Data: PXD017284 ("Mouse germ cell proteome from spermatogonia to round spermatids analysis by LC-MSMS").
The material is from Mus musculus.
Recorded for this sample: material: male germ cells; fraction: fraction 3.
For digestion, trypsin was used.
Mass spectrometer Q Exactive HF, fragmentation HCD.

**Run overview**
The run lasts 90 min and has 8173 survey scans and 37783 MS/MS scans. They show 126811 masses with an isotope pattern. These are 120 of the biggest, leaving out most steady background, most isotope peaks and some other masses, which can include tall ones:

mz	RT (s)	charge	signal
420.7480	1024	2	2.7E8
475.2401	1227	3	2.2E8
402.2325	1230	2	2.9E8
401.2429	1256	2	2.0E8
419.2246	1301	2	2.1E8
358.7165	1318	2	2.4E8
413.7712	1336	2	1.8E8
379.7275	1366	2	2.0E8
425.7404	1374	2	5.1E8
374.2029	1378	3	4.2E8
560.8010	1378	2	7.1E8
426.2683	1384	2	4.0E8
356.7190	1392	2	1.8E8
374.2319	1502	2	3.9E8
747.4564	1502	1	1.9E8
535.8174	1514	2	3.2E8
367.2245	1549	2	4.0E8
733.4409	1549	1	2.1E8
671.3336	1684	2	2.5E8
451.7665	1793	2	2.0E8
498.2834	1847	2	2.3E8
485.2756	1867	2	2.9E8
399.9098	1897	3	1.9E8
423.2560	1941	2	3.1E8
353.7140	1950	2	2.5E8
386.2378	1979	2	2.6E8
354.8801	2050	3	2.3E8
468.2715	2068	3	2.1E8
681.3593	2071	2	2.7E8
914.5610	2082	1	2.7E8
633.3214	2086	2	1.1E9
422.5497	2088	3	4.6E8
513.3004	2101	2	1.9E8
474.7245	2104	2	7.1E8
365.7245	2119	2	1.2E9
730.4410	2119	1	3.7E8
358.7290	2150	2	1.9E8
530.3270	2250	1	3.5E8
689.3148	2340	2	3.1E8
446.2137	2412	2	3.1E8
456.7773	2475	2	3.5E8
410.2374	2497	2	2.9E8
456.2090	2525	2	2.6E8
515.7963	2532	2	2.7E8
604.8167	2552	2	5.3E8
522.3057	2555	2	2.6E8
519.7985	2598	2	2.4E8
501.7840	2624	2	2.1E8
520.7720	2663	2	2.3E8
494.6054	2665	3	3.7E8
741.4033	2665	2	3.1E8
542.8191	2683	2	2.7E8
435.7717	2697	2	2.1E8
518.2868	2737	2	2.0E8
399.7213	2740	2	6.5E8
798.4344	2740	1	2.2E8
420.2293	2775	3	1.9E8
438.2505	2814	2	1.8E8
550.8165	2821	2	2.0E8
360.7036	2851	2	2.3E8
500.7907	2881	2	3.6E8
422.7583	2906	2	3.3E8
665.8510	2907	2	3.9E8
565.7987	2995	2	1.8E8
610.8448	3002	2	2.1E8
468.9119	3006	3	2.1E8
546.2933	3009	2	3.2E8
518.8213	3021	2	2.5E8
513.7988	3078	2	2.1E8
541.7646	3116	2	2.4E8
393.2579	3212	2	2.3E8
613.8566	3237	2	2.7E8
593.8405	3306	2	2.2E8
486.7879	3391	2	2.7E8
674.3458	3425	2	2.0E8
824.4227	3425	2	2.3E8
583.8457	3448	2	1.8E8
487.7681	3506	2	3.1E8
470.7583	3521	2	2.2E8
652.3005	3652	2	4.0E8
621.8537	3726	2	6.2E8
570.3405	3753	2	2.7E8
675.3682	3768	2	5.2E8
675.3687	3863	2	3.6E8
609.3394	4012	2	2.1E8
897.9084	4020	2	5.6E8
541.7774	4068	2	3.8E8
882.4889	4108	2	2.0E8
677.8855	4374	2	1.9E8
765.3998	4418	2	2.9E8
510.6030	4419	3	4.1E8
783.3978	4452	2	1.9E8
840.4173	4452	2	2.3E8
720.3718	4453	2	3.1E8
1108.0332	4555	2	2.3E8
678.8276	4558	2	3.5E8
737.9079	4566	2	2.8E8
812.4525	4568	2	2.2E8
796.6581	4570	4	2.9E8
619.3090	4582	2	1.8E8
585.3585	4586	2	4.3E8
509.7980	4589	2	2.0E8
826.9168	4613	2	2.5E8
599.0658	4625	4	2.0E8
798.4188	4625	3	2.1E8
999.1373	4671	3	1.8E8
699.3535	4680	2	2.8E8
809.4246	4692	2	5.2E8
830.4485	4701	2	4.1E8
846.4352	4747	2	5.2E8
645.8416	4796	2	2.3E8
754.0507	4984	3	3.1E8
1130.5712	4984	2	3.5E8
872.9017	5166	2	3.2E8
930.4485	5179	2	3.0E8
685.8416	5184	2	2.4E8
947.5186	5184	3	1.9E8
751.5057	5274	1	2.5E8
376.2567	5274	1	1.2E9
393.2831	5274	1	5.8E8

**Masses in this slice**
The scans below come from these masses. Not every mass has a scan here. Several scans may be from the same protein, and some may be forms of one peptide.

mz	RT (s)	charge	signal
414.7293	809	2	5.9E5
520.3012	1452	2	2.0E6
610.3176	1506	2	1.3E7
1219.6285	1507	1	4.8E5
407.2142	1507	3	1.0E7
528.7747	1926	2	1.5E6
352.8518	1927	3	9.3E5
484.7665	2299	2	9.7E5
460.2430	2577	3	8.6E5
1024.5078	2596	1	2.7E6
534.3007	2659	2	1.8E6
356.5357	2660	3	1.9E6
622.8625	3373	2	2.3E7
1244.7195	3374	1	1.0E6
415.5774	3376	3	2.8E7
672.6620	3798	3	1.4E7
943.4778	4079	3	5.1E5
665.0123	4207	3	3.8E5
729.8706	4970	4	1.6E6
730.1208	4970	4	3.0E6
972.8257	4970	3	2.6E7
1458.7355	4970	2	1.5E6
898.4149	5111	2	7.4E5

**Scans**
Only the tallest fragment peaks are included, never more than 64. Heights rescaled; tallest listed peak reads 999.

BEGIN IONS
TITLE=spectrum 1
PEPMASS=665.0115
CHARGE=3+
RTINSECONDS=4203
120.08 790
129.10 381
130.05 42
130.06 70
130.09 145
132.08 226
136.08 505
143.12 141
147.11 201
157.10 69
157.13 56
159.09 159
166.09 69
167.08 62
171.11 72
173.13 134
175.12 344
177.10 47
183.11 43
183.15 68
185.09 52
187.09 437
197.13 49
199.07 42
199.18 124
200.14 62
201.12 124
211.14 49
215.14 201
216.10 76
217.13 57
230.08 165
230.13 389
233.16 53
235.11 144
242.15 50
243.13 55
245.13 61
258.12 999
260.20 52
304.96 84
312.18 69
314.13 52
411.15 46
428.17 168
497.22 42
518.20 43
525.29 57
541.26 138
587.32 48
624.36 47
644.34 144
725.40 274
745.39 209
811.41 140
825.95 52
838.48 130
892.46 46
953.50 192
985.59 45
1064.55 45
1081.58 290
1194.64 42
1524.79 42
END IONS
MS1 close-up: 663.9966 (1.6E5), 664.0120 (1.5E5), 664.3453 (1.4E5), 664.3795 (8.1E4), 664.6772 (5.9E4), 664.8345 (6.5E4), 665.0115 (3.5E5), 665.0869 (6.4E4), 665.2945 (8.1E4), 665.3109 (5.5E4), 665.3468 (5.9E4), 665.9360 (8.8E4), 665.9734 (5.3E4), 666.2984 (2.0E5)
Best match: AWIPSENIQDITVNVHR selected as M+1 [near certain, 99%]
Fragment assignments: 175.12 (y1) | 312.18 (y2) | 525.29 (y4) | 624.36 (y5) | 725.40 (y6) | 838.48 (y7) | 953.50 (y8) | 1081.58 (y9) | 1194.64 (y10) | 1524.79 (y13) | 811.41 (y14++) | 258.12 (b2) | 1064.55 (y9-NH3) | 230.13 (a2) | 314.13 (internal-PSE) | 428.17 (internal-PSEN) | 541.26 (internal-PSENI) | 159.09 (imm(W))

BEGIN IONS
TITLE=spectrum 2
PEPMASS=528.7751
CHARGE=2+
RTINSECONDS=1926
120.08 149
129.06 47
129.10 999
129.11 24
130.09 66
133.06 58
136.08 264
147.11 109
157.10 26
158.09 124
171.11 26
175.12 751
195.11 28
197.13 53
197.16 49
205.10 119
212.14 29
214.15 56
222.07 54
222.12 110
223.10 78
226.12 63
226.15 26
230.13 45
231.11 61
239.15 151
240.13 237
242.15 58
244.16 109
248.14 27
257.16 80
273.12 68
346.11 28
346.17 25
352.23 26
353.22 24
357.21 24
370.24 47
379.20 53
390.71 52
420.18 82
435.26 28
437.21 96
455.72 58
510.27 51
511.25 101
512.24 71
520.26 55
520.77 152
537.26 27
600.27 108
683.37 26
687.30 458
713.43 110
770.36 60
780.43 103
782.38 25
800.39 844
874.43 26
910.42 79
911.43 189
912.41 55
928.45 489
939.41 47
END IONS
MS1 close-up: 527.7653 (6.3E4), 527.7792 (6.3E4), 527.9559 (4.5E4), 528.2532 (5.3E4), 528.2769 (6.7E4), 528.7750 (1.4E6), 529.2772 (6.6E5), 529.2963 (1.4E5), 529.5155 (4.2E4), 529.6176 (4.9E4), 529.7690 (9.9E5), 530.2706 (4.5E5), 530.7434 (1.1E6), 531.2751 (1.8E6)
Best match: KQLSYFDR [near certain, 99%]
Fragment assignments: 175.12 (y1) | 437.21 (y3) | 600.27 (y4) | 687.30 (y5) | 800.39 (y6) | 928.45 (y7) | 257.16 (b2) | 370.24 (b3) | 158.09 (y1-NH3) | 273.12 (y2-NH3) | 420.18 (y3-NH3) | 782.38 (y6-H2O) | 910.42 (y7-H2O) | 911.43 (y7-NH3) | 455.72 (y7-H2O++) | 239.15 (b2-H2O) | 240.13 (b2-NH3) | 352.23 (b3-H2O) | 353.22 (b3-NH3) | 520.26 (p-NH3++) | 214.15 (internal-QL-CO) | 242.15 (internal-QL) | 511.25 (internal-LSYF) | 120.08 (imm(F)) | 129.11 (imm(R)) | 136.08 (imm(Y))

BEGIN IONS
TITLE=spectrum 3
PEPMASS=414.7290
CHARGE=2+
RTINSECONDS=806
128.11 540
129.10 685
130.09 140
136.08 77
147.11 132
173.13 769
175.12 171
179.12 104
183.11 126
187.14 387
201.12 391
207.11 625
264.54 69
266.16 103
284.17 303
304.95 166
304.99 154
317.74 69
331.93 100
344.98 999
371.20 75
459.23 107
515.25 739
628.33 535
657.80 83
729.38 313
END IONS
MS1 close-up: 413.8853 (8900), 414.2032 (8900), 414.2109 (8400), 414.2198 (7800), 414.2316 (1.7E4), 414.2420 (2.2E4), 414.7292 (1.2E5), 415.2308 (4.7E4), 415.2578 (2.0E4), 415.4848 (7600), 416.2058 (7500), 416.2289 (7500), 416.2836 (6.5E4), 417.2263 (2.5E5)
Best match: VTLGSSHK [near certain, 99%]
Fragment assignments: 147.11 (y1) | 284.17 (y2) | 371.20 (y3) | 515.25 (y5) | 628.33 (y6) | 729.38 (y7) | 201.12 (b2) | 129.10 (y1-H2O) | 130.09 (y1-NH3) | 266.16 (y2-H2O) | 183.11 (b2-H2O) | 173.13 (a2)

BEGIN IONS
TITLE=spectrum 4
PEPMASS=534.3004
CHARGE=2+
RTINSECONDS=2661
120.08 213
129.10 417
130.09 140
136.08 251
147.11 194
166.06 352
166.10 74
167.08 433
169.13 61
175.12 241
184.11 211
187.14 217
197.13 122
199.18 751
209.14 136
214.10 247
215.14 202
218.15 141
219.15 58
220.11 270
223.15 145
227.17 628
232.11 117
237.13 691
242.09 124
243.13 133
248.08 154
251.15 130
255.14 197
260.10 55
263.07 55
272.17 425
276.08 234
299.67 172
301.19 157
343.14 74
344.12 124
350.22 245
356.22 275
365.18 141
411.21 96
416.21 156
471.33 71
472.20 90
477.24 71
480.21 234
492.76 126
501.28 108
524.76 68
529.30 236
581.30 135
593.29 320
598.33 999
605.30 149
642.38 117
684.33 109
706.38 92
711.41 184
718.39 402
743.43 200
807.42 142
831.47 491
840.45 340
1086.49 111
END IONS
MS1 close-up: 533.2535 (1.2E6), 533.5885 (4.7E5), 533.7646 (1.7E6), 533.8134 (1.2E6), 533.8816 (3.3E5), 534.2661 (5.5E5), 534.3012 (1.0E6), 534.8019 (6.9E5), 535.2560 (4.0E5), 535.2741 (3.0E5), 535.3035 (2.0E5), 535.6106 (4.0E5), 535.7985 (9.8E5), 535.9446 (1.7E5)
Best match: VHIIFGEPR [near certain, 99%]
Fragment assignments: 175.12 (y1) | 272.17 (y2) | 605.30 (y5) | 718.39 (y6) | 831.47 (y7) | 237.13 (b2) | 350.22 (b3) | 255.14 (y2-NH3) | 209.14 (a2) | 120.08 (imm(F))
Probably co-isolated: QMTLLDM[Oxidation]AK, 2+, precursor 533.76. Ions: 147.11 (y1) | 218.15 (y2) | 260.10 (b2) | 365.18 (y3) | 480.21 (y4) | 593.29 (y5) | 706.38 (y6) | 807.42 (y7)

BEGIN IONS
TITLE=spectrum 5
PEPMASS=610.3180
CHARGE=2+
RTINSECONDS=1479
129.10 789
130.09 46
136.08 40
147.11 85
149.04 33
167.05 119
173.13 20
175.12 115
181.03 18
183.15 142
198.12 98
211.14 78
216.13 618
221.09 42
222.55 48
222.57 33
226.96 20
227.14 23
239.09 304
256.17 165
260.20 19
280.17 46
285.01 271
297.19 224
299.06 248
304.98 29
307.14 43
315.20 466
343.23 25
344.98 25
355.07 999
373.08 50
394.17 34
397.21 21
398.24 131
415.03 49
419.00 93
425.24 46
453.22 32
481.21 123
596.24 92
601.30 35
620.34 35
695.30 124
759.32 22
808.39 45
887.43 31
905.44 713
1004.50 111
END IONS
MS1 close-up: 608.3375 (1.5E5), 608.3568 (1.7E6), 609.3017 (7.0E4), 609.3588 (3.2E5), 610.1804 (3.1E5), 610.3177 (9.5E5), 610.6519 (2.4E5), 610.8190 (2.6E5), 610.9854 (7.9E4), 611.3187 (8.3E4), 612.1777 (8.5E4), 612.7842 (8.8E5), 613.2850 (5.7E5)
Best match: SKVPLVDSSC[Carbamidomethyl]K [near certain, 99%]
Fragment assignments: 147.11 (y1) | 307.14 (y2) | 394.17 (y3) | 481.21 (y4) | 596.24 (y5) | 695.30 (y6) | 808.39 (y7) | 905.44 (y8) | 453.22 (y8++) | 1004.50 (y9) | 216.13 (b2) | 315.20 (b3) | 129.10 (y1-H2O) | 130.09 (y1-NH3) | 887.43 (y8-H2O) | 198.12 (b2-H2O) | 297.19 (b3-H2O) | 183.15 (internal-PL-CO) | 211.14 (internal-PL) | 425.24 (internal-PLVD)

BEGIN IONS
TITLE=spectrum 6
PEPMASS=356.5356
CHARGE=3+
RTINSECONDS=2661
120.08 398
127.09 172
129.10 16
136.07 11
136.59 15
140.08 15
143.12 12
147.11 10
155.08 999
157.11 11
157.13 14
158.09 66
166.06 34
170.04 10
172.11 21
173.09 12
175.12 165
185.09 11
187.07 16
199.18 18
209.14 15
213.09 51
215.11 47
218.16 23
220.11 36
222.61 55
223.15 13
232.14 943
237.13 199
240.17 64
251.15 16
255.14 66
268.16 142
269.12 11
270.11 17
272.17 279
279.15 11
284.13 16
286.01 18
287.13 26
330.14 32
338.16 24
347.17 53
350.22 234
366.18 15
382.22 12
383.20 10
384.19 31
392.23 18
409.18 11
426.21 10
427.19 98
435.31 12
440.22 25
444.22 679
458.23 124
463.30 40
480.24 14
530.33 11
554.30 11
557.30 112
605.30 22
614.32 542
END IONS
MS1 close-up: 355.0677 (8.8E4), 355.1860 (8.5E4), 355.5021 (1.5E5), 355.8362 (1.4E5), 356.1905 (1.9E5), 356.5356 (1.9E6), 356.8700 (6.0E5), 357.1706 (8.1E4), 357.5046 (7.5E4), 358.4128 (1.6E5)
Same neutral mass as scan 4, at another charge and at about the same time. The peaks in common include that scan's b2, b3, y1, y2 and y5.
Best match: VHIIFGEPR [near certain, 99%]
Fragment assignments: 175.12 (y1) | 272.17 (y2) | 136.59 (y2++) | 458.23 (y4) | 605.30 (y5) | 237.13 (b2) | 350.22 (b3) | 463.30 (b4) | 157.11 (y1-H2O) | 158.09 (y1-NH3) | 255.14 (y2-NH3) | 383.20 (y3-H2O) | 384.19 (y3-NH3) | 440.22 (y4-H2O) | 209.14 (a2) | 435.31 (a4) | 120.08 (imm(F))

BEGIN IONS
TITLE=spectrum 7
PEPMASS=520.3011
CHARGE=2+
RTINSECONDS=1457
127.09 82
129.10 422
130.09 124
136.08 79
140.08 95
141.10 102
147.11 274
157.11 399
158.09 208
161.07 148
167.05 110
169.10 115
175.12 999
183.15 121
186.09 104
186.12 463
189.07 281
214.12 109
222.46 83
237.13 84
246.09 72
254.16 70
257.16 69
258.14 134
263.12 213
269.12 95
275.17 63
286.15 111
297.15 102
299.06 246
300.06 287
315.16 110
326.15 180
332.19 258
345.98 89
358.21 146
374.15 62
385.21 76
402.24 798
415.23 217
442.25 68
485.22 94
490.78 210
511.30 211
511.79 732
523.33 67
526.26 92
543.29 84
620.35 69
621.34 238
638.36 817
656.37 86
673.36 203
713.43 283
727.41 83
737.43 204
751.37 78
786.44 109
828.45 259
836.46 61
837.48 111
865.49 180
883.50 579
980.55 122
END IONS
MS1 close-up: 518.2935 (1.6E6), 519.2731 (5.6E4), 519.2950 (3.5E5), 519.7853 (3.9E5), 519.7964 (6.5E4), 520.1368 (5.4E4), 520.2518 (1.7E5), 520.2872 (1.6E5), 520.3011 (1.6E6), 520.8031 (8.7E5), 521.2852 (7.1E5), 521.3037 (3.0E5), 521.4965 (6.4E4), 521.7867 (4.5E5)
Best match: RPLGVDVQR [near certain, 99%]
Fragment assignments: 175.12 (y1) | 402.24 (y3) | 673.36 (y6) | 786.44 (y7) | 883.50 (y8) | 442.25 (y8++) | 254.16 (b2) | 523.33 (b5) | 638.36 (b6) | 737.43 (b7) | 865.49 (b8) | 157.11 (y1-H2O) | 158.09 (y1-NH3) | 286.15 (y2-NH3) | 237.13 (b2-NH3) | 620.35 (b6-H2O) | 621.34 (b6-NH3) | 511.30 (p-H2O++) | 511.79 (p-NH3++)
Probably co-isolated: NVTAIQGPGGK, 2+, precursor 521.28. Ions: 147.11 (y1) | 214.12 (b2) | 315.16 (b3) | 358.21 (y4) | 415.23 (y5) | 543.29 (y6) | 656.37 (y7) | 727.41 (y8) | 828.45 (y9)

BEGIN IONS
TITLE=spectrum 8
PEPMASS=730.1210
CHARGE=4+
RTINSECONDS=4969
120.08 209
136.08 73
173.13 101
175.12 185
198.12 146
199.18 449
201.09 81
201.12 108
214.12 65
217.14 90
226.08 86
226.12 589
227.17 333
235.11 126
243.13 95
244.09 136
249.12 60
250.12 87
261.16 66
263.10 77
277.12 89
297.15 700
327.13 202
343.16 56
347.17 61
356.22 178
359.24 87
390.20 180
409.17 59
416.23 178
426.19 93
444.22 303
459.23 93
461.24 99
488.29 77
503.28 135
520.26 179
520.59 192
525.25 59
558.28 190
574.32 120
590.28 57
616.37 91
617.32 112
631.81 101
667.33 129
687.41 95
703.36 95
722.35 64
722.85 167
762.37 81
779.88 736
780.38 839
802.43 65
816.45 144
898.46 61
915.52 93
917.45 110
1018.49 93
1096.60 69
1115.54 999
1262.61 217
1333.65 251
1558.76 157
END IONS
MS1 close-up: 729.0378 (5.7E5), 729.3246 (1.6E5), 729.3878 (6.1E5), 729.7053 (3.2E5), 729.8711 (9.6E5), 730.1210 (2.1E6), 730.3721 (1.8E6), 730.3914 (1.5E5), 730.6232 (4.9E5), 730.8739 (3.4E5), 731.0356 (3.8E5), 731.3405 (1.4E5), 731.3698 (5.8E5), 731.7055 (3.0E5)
Best match: ILEFLAEVNETVPQAFPTHYEEALR selected as M+1 [near certain, 98%]
Fragment assignments: 175.12 (y1) | 359.24 (y3) | 488.29 (y4) | 617.32 (y5) | 780.38 (y6) | 917.45 (y7) | 459.23 (y7++) | 1018.49 (y8) | 1115.54 (y9) | 558.28 (y9++) | 1262.61 (y10) | 631.81 (y10++) | 1333.65 (y11) | 667.33 (y11++) | 1558.76 (y13) | 779.88 (y13++) | 520.26 (y13+++) | 227.17 (b2) | 356.22 (b3) | 503.28 (b4) | 616.37 (b5) | 687.41 (b6) | 816.45 (b7) | 915.52 (b8) | 762.37 (y6-H2O) | 722.35 (y12-H2O++) | 722.85 (y12-NH3++) | 199.18 (a2) | 173.13 (internal-TV-CO) | 198.12 (internal-PQ-CO) | 201.09 (internal-AE) | 201.12 (internal-TV) | 214.12 (internal-VN) | 226.08 (internal-NE-H2O) | 226.12 (internal-PQ) | 243.13 (internal-LE) | 244.09 (internal-NE) | 249.12 (internal-EF-CO) | 261.16 (internal-FL) | 277.12 (internal-EF) | 297.15 (internal-PQA) | 343.16 (internal-EVN) | 347.17 (internal-QAF) | 390.20 (internal-LEF) | 444.22 (internal-PQAF) | 461.24 (internal-EFLA) | 120.08 (imm(F)) | 136.08 (imm(Y)) | 520.59 (y13+++ M+1)

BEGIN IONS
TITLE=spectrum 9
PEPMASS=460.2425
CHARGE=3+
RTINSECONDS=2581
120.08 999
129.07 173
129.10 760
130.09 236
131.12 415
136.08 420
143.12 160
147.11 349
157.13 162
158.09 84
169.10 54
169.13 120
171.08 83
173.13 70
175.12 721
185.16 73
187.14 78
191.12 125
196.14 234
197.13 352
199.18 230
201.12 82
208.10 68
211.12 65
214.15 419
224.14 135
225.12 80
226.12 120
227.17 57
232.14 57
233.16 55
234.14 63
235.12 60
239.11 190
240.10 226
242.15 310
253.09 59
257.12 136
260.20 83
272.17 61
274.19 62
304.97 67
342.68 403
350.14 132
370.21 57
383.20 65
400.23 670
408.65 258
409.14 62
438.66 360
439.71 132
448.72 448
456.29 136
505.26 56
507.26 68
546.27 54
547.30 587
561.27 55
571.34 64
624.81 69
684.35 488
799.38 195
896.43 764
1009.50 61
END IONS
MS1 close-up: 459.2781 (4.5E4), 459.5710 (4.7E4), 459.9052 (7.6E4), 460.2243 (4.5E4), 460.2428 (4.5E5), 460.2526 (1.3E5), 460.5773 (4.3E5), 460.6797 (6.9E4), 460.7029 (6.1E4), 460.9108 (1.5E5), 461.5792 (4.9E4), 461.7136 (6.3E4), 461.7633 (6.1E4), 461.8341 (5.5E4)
Best match: IQQLPDHFGPAR [near certain, 99%]
Fragment assignments: 175.12 (y1) | 400.23 (y4) | 547.30 (y5) | 684.35 (y6) | 342.68 (y6++) | 799.38 (y7) | 896.43 (y8) | 448.72 (y8++) | 505.26 (y9++) | 242.15 (b2) | 370.21 (b3) | 158.09 (y1-NH3) | 383.20 (y4-NH3) | 439.71 (y8-H2O++) | 624.81 (y11-NH3++) | 224.14 (b2-H2O) | 225.12 (b2-NH3) | 214.15 (a2) | 169.10 (internal-PA) | 226.12 (internal-GPA) | 253.09 (internal-DH) | 257.12 (internal-QQ) | 350.14 (internal-PDH) | 120.08 (imm(F))

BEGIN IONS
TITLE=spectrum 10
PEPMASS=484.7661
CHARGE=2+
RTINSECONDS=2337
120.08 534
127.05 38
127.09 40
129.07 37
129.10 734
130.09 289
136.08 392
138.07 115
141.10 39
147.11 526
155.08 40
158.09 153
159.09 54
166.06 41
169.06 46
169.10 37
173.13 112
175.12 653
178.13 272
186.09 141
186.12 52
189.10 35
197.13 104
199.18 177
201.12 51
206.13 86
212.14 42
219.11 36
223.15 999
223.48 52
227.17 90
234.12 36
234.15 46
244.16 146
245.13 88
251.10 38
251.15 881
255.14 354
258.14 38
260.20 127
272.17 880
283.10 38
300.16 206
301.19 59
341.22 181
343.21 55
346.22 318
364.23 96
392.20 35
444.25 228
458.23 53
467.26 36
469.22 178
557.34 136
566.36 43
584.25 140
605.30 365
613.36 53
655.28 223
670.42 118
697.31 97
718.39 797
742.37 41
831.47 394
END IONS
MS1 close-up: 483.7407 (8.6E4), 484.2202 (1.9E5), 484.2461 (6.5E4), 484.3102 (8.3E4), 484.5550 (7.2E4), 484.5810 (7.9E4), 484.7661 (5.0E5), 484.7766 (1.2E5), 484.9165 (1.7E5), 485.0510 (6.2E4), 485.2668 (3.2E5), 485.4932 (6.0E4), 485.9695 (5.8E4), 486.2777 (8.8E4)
Relative to scan 6, this peptide measures about 99.07 Da lighter. Shared peaks include scan 6's y1, y2, y4 and y5. Shifted by that mass: that scan's b3 to 251.15 (b2 here), b4 to 364.23 (b3 here).
Best match: HIIFGEPR [toss-up, 60%]; else HLIFGEPR [long shot, 35%]
Fragment assignments for the first candidate: 175.12 (y1) | 272.17 (y2) | 458.23 (y4) | 605.30 (y5) | 718.39 (y6) | 831.47 (y7) | 251.15 (b2) | 364.23 (b3) | 158.09 (y1-NH3) | 255.14 (y2-NH3) | 346.22 (b3-H2O) | 223.15 (a2) | 199.18 (internal-II-CO) | 227.17 (internal-II) | 120.08 (imm(F))

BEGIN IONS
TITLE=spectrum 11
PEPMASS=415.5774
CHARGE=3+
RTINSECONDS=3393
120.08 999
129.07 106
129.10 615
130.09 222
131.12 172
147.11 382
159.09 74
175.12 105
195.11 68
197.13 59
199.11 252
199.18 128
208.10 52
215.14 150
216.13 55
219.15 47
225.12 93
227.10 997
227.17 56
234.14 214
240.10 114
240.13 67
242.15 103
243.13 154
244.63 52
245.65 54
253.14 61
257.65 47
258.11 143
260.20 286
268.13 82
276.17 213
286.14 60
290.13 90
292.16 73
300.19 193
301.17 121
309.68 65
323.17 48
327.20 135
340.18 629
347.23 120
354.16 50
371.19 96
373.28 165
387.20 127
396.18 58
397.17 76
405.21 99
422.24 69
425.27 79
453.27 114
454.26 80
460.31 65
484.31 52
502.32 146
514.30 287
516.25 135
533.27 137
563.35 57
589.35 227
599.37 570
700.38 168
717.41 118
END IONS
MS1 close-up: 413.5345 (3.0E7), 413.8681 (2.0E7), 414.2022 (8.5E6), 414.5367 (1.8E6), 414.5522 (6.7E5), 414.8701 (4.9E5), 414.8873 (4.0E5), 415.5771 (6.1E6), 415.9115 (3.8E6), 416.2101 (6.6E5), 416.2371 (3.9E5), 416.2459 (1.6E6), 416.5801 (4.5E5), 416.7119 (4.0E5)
Best match: FKEQLPEILK [near certain, 99%]
Fragment assignments: 147.11 (y1) | 260.20 (y2) | 373.28 (y3) | 502.32 (y4) | 599.37 (y5) | 300.19 (y5++) | 276.17 (b2) | 405.21 (b3) | 533.27 (b4) | 129.10 (y1-H2O) | 130.09 (y1-NH3) | 484.31 (y4-H2O) | 387.20 (b3-H2O) | 516.25 (b4-NH3) | 340.18 (internal-LPE) | 371.19 (internal-EQL) | 453.27 (internal-LPEI) | 120.08 (imm(F))

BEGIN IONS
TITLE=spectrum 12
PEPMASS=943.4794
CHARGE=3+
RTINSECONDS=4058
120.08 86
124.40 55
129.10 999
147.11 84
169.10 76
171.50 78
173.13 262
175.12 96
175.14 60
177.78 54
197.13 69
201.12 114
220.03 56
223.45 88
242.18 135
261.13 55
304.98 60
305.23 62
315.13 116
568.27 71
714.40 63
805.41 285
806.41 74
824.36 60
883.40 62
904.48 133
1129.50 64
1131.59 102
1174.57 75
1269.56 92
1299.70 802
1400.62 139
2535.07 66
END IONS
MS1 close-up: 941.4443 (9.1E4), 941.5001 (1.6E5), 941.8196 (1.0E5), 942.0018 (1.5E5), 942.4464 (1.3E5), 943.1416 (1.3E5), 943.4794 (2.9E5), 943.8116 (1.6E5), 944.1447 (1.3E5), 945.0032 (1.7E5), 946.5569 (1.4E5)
Best match: SLETHSDLMDSALKPANLVSTSQNLR selected as M+1 [very likely, 90%]
Fragment assignments: 175.12 (y1) | 805.41 (y7) | 904.48 (y8) | 1131.59 (y10) | 1299.70 (y12) | 714.40 (y13++) | 201.12 (b2) | 568.27 (b5) | 883.40 (b8) | 1129.50 (b10) | 1400.62 (b13) | 1269.56 (b12-H2O) | 173.13 (a2) | 169.10 (internal-PA) | 242.18 (internal-LK)

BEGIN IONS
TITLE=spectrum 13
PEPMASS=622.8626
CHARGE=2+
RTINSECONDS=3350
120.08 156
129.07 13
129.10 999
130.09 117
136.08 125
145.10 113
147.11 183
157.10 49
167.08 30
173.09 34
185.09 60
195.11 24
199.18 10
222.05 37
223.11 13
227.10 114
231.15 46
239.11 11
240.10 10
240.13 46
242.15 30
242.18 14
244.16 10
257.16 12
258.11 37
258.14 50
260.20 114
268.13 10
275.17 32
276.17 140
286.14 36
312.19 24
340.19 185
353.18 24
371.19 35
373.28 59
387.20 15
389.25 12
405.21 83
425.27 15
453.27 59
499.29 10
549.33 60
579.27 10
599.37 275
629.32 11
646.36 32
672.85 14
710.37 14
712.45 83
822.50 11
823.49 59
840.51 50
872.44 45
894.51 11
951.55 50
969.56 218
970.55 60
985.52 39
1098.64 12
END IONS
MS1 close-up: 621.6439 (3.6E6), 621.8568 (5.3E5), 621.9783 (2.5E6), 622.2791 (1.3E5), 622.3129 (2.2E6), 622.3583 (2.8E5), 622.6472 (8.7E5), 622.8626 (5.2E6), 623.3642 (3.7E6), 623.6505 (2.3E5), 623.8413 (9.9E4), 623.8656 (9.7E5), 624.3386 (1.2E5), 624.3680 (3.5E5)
Same neutral mass as scan 11, in a different charge state. Shared peaks include scan 11's b2, b3, y1, y2, y3 and y5.
Best match: FKEQLPEILK [near certain, 99%]
Fragment assignments: 147.11 (y1) | 260.20 (y2) | 373.28 (y3) | 599.37 (y5) | 712.45 (y6) | 840.51 (y7) | 969.56 (y8) | 549.33 (y9++) | 276.17 (b2) | 405.21 (b3) | 646.36 (b5) | 985.52 (b8) | 129.10 (y1-H2O) | 130.09 (y1-NH3) | 242.18 (y2-H2O) | 822.50 (y7-H2O) | 823.49 (y7-NH3) | 951.55 (y8-H2O) | 387.20 (b3-H2O) | 629.32 (b5-NH3) | 227.10 (internal-PE) | 240.10 (internal-EQ-H2O) | 240.13 (internal-KE-H2O) | 242.15 (internal-QL) | 258.11 (internal-EQ) | 258.14 (internal-KE) | 340.19 (internal-LPE) | 353.18 (internal-EQL-H2O) | 371.19 (internal-EQL) | 453.27 (internal-LPEI) | 499.29 (internal-KEQL) | 120.08 (imm(F))

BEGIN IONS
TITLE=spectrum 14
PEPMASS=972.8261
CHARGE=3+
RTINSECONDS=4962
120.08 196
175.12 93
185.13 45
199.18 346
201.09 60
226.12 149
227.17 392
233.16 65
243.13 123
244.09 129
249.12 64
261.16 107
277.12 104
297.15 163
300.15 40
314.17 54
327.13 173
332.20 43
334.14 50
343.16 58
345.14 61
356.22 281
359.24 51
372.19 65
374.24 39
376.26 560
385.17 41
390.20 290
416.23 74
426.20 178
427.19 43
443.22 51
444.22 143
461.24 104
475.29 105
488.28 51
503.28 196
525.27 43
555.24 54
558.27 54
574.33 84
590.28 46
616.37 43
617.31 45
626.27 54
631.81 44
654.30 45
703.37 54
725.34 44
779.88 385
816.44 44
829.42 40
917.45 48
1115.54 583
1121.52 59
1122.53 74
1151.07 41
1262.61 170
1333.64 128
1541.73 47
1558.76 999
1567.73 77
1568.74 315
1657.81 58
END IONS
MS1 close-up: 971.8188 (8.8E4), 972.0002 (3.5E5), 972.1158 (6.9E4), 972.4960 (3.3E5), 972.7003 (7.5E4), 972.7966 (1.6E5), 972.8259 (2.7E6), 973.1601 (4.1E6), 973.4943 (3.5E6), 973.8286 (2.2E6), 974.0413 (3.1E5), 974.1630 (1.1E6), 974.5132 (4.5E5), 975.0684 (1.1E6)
Best match: ILEFLAEVNETVPQAFPTHYEEALR [near certain, 99%]
Fragment assignments: 175.12 (y1) | 359.24 (y3) | 488.28 (y4) | 917.45 (y7) | 1115.54 (y9) | 558.27 (y9++) | 1262.61 (y10) | 631.81 (y10++) | 1333.64 (y11) | 1558.76 (y13) | 779.88 (y13++) | 1657.81 (y14) | 829.42 (y14++) | 227.17 (b2) | 356.22 (b3) | 503.28 (b4) | 616.37 (b5) | 816.44 (b7) | 1541.73 (y13-NH3) | 199.18 (a2) | 475.29 (a4) | 185.13 (internal-LA) | 201.09 (internal-AE) | 226.12 (internal-PQ) | 233.16 (internal-FL-CO) | 243.13 (internal-LE) | 244.09 (internal-NE) | 249.12 (internal-EF-CO) | 261.16 (internal-FL) | 277.12 (internal-EF) | 297.15 (internal-PQA) | 300.15 (internal-AEV) | 314.17 (internal-LAE) | 327.13 (internal-NET-H2O) | 332.20 (internal-FLA) | 343.16 (internal-EVN) | 345.14 (internal-NET) | 372.19 (internal-LEF-H2O) | 390.20 (internal-LEF) | 444.22 (internal-PQAF) | 461.24 (internal-EFLA) | 120.08 (imm(F))

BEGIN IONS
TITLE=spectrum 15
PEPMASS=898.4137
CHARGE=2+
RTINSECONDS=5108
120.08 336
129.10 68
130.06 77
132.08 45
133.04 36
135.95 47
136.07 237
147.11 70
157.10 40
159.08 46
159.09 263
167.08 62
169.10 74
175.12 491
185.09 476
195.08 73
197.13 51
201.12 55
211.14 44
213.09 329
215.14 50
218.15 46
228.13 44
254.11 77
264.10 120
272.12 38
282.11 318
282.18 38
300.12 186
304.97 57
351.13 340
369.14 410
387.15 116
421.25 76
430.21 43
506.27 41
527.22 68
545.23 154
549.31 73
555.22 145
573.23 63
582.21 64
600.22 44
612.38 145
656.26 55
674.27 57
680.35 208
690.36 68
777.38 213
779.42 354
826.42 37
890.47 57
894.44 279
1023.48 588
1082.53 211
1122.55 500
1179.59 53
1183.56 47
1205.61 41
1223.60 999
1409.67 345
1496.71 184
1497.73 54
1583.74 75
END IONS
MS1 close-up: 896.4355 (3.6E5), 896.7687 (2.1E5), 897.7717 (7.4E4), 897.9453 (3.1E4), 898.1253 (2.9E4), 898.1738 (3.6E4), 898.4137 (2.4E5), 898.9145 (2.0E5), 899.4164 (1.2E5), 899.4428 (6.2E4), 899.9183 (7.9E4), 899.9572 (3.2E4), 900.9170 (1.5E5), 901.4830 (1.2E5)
Best match: DPSSWTVEDVMQFVR [near certain, 99%]
Fragment assignments: 175.12 (y1) | 421.25 (y3) | 549.31 (y4) | 680.35 (y5) | 779.42 (y6) | 894.44 (y7) | 1023.48 (y8) | 1122.55 (y9) | 1223.60 (y10) | 1409.67 (y11) | 1496.71 (y12) | 1583.74 (y13) | 213.09 (b2) | 300.12 (b3) | 387.15 (b4) | 573.23 (b5) | 674.27 (b6) | 1205.61 (y10-H2O) | 195.08 (b2-H2O) | 282.11 (b3-H2O) | 369.14 (b4-H2O) | 555.22 (b5-H2O) | 656.26 (b6-H2O) | 185.09 (a2) | 272.12 (a3) | 545.23 (a5) | 201.12 (internal-TV) | 120.08 (imm(F)) | 159.09 (imm(W))

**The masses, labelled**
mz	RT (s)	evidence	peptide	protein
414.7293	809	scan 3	VTLGSSHK	Mageb4
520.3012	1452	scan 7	RPLGVDVQR	Cdc42bpb
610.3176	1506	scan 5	SKVPLVDSSC[Carbamidomethyl]K	Mageb4
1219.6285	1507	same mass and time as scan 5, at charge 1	SKVPLVDSSC[Carbamidomethyl]K	Mageb4
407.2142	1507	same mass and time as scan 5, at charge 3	SKVPLVDSSC[Carbamidomethyl]K	Mageb4
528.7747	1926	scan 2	KQLSYFDR	Tjp1
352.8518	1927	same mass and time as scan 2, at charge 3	KQLSYFDR	Tjp1
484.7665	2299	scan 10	HIIFGEPR (I or L uncertain)	Mageb4
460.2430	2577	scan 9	IQQLPDHFGPAR	Scmh1
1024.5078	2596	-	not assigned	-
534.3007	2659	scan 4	VHIIFGEPR	Mageb4
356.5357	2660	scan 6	VHIIFGEPR	Mageb4
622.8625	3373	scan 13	FKEQLPEILK	Mageb4
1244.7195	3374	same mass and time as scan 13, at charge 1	FKEQLPEILK	Mageb4
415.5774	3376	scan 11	FKEQLPEILK	Mageb4
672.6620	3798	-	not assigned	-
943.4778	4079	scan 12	SLETHSDLMDSALKPANLVSTSQNLR selected as M+1	Scmh1
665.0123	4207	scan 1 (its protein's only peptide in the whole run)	AWIPSENIQDITVNVHR selected as M+1	Zmynd11 (rests on one peptide)
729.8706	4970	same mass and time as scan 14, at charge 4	ILEFLAEVNETVPQAFPTHYEEALR	Mageb4
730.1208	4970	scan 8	ILEFLAEVNETVPQAFPTHYEEALR selected as M+1	Mageb4
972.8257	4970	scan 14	ILEFLAEVNETVPQAFPTHYEEALR	Mageb4
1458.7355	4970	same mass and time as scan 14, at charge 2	ILEFLAEVNETVPQAFPTHYEEALR	Mageb4
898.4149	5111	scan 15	DPSSWTVEDVMQFVR	Scmh1

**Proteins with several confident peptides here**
- Scans 3, 4, 5, 6, 8, 10, 11, 13 and 14: 6 peptides of Melanoma-associated antigen B4 (Mageb4, A2A9R3). These scans cover residues 145-154, 237-245, 288-312, 395-405 and 471-478 of its 556 residues.
- Scans 9, 12 and 15: 3 peptides of Polycomb protein SCMH1 (Scmh1, Q8K214). These scans cover residues 377-388, 501-526 and 593-607 of its 706 residues.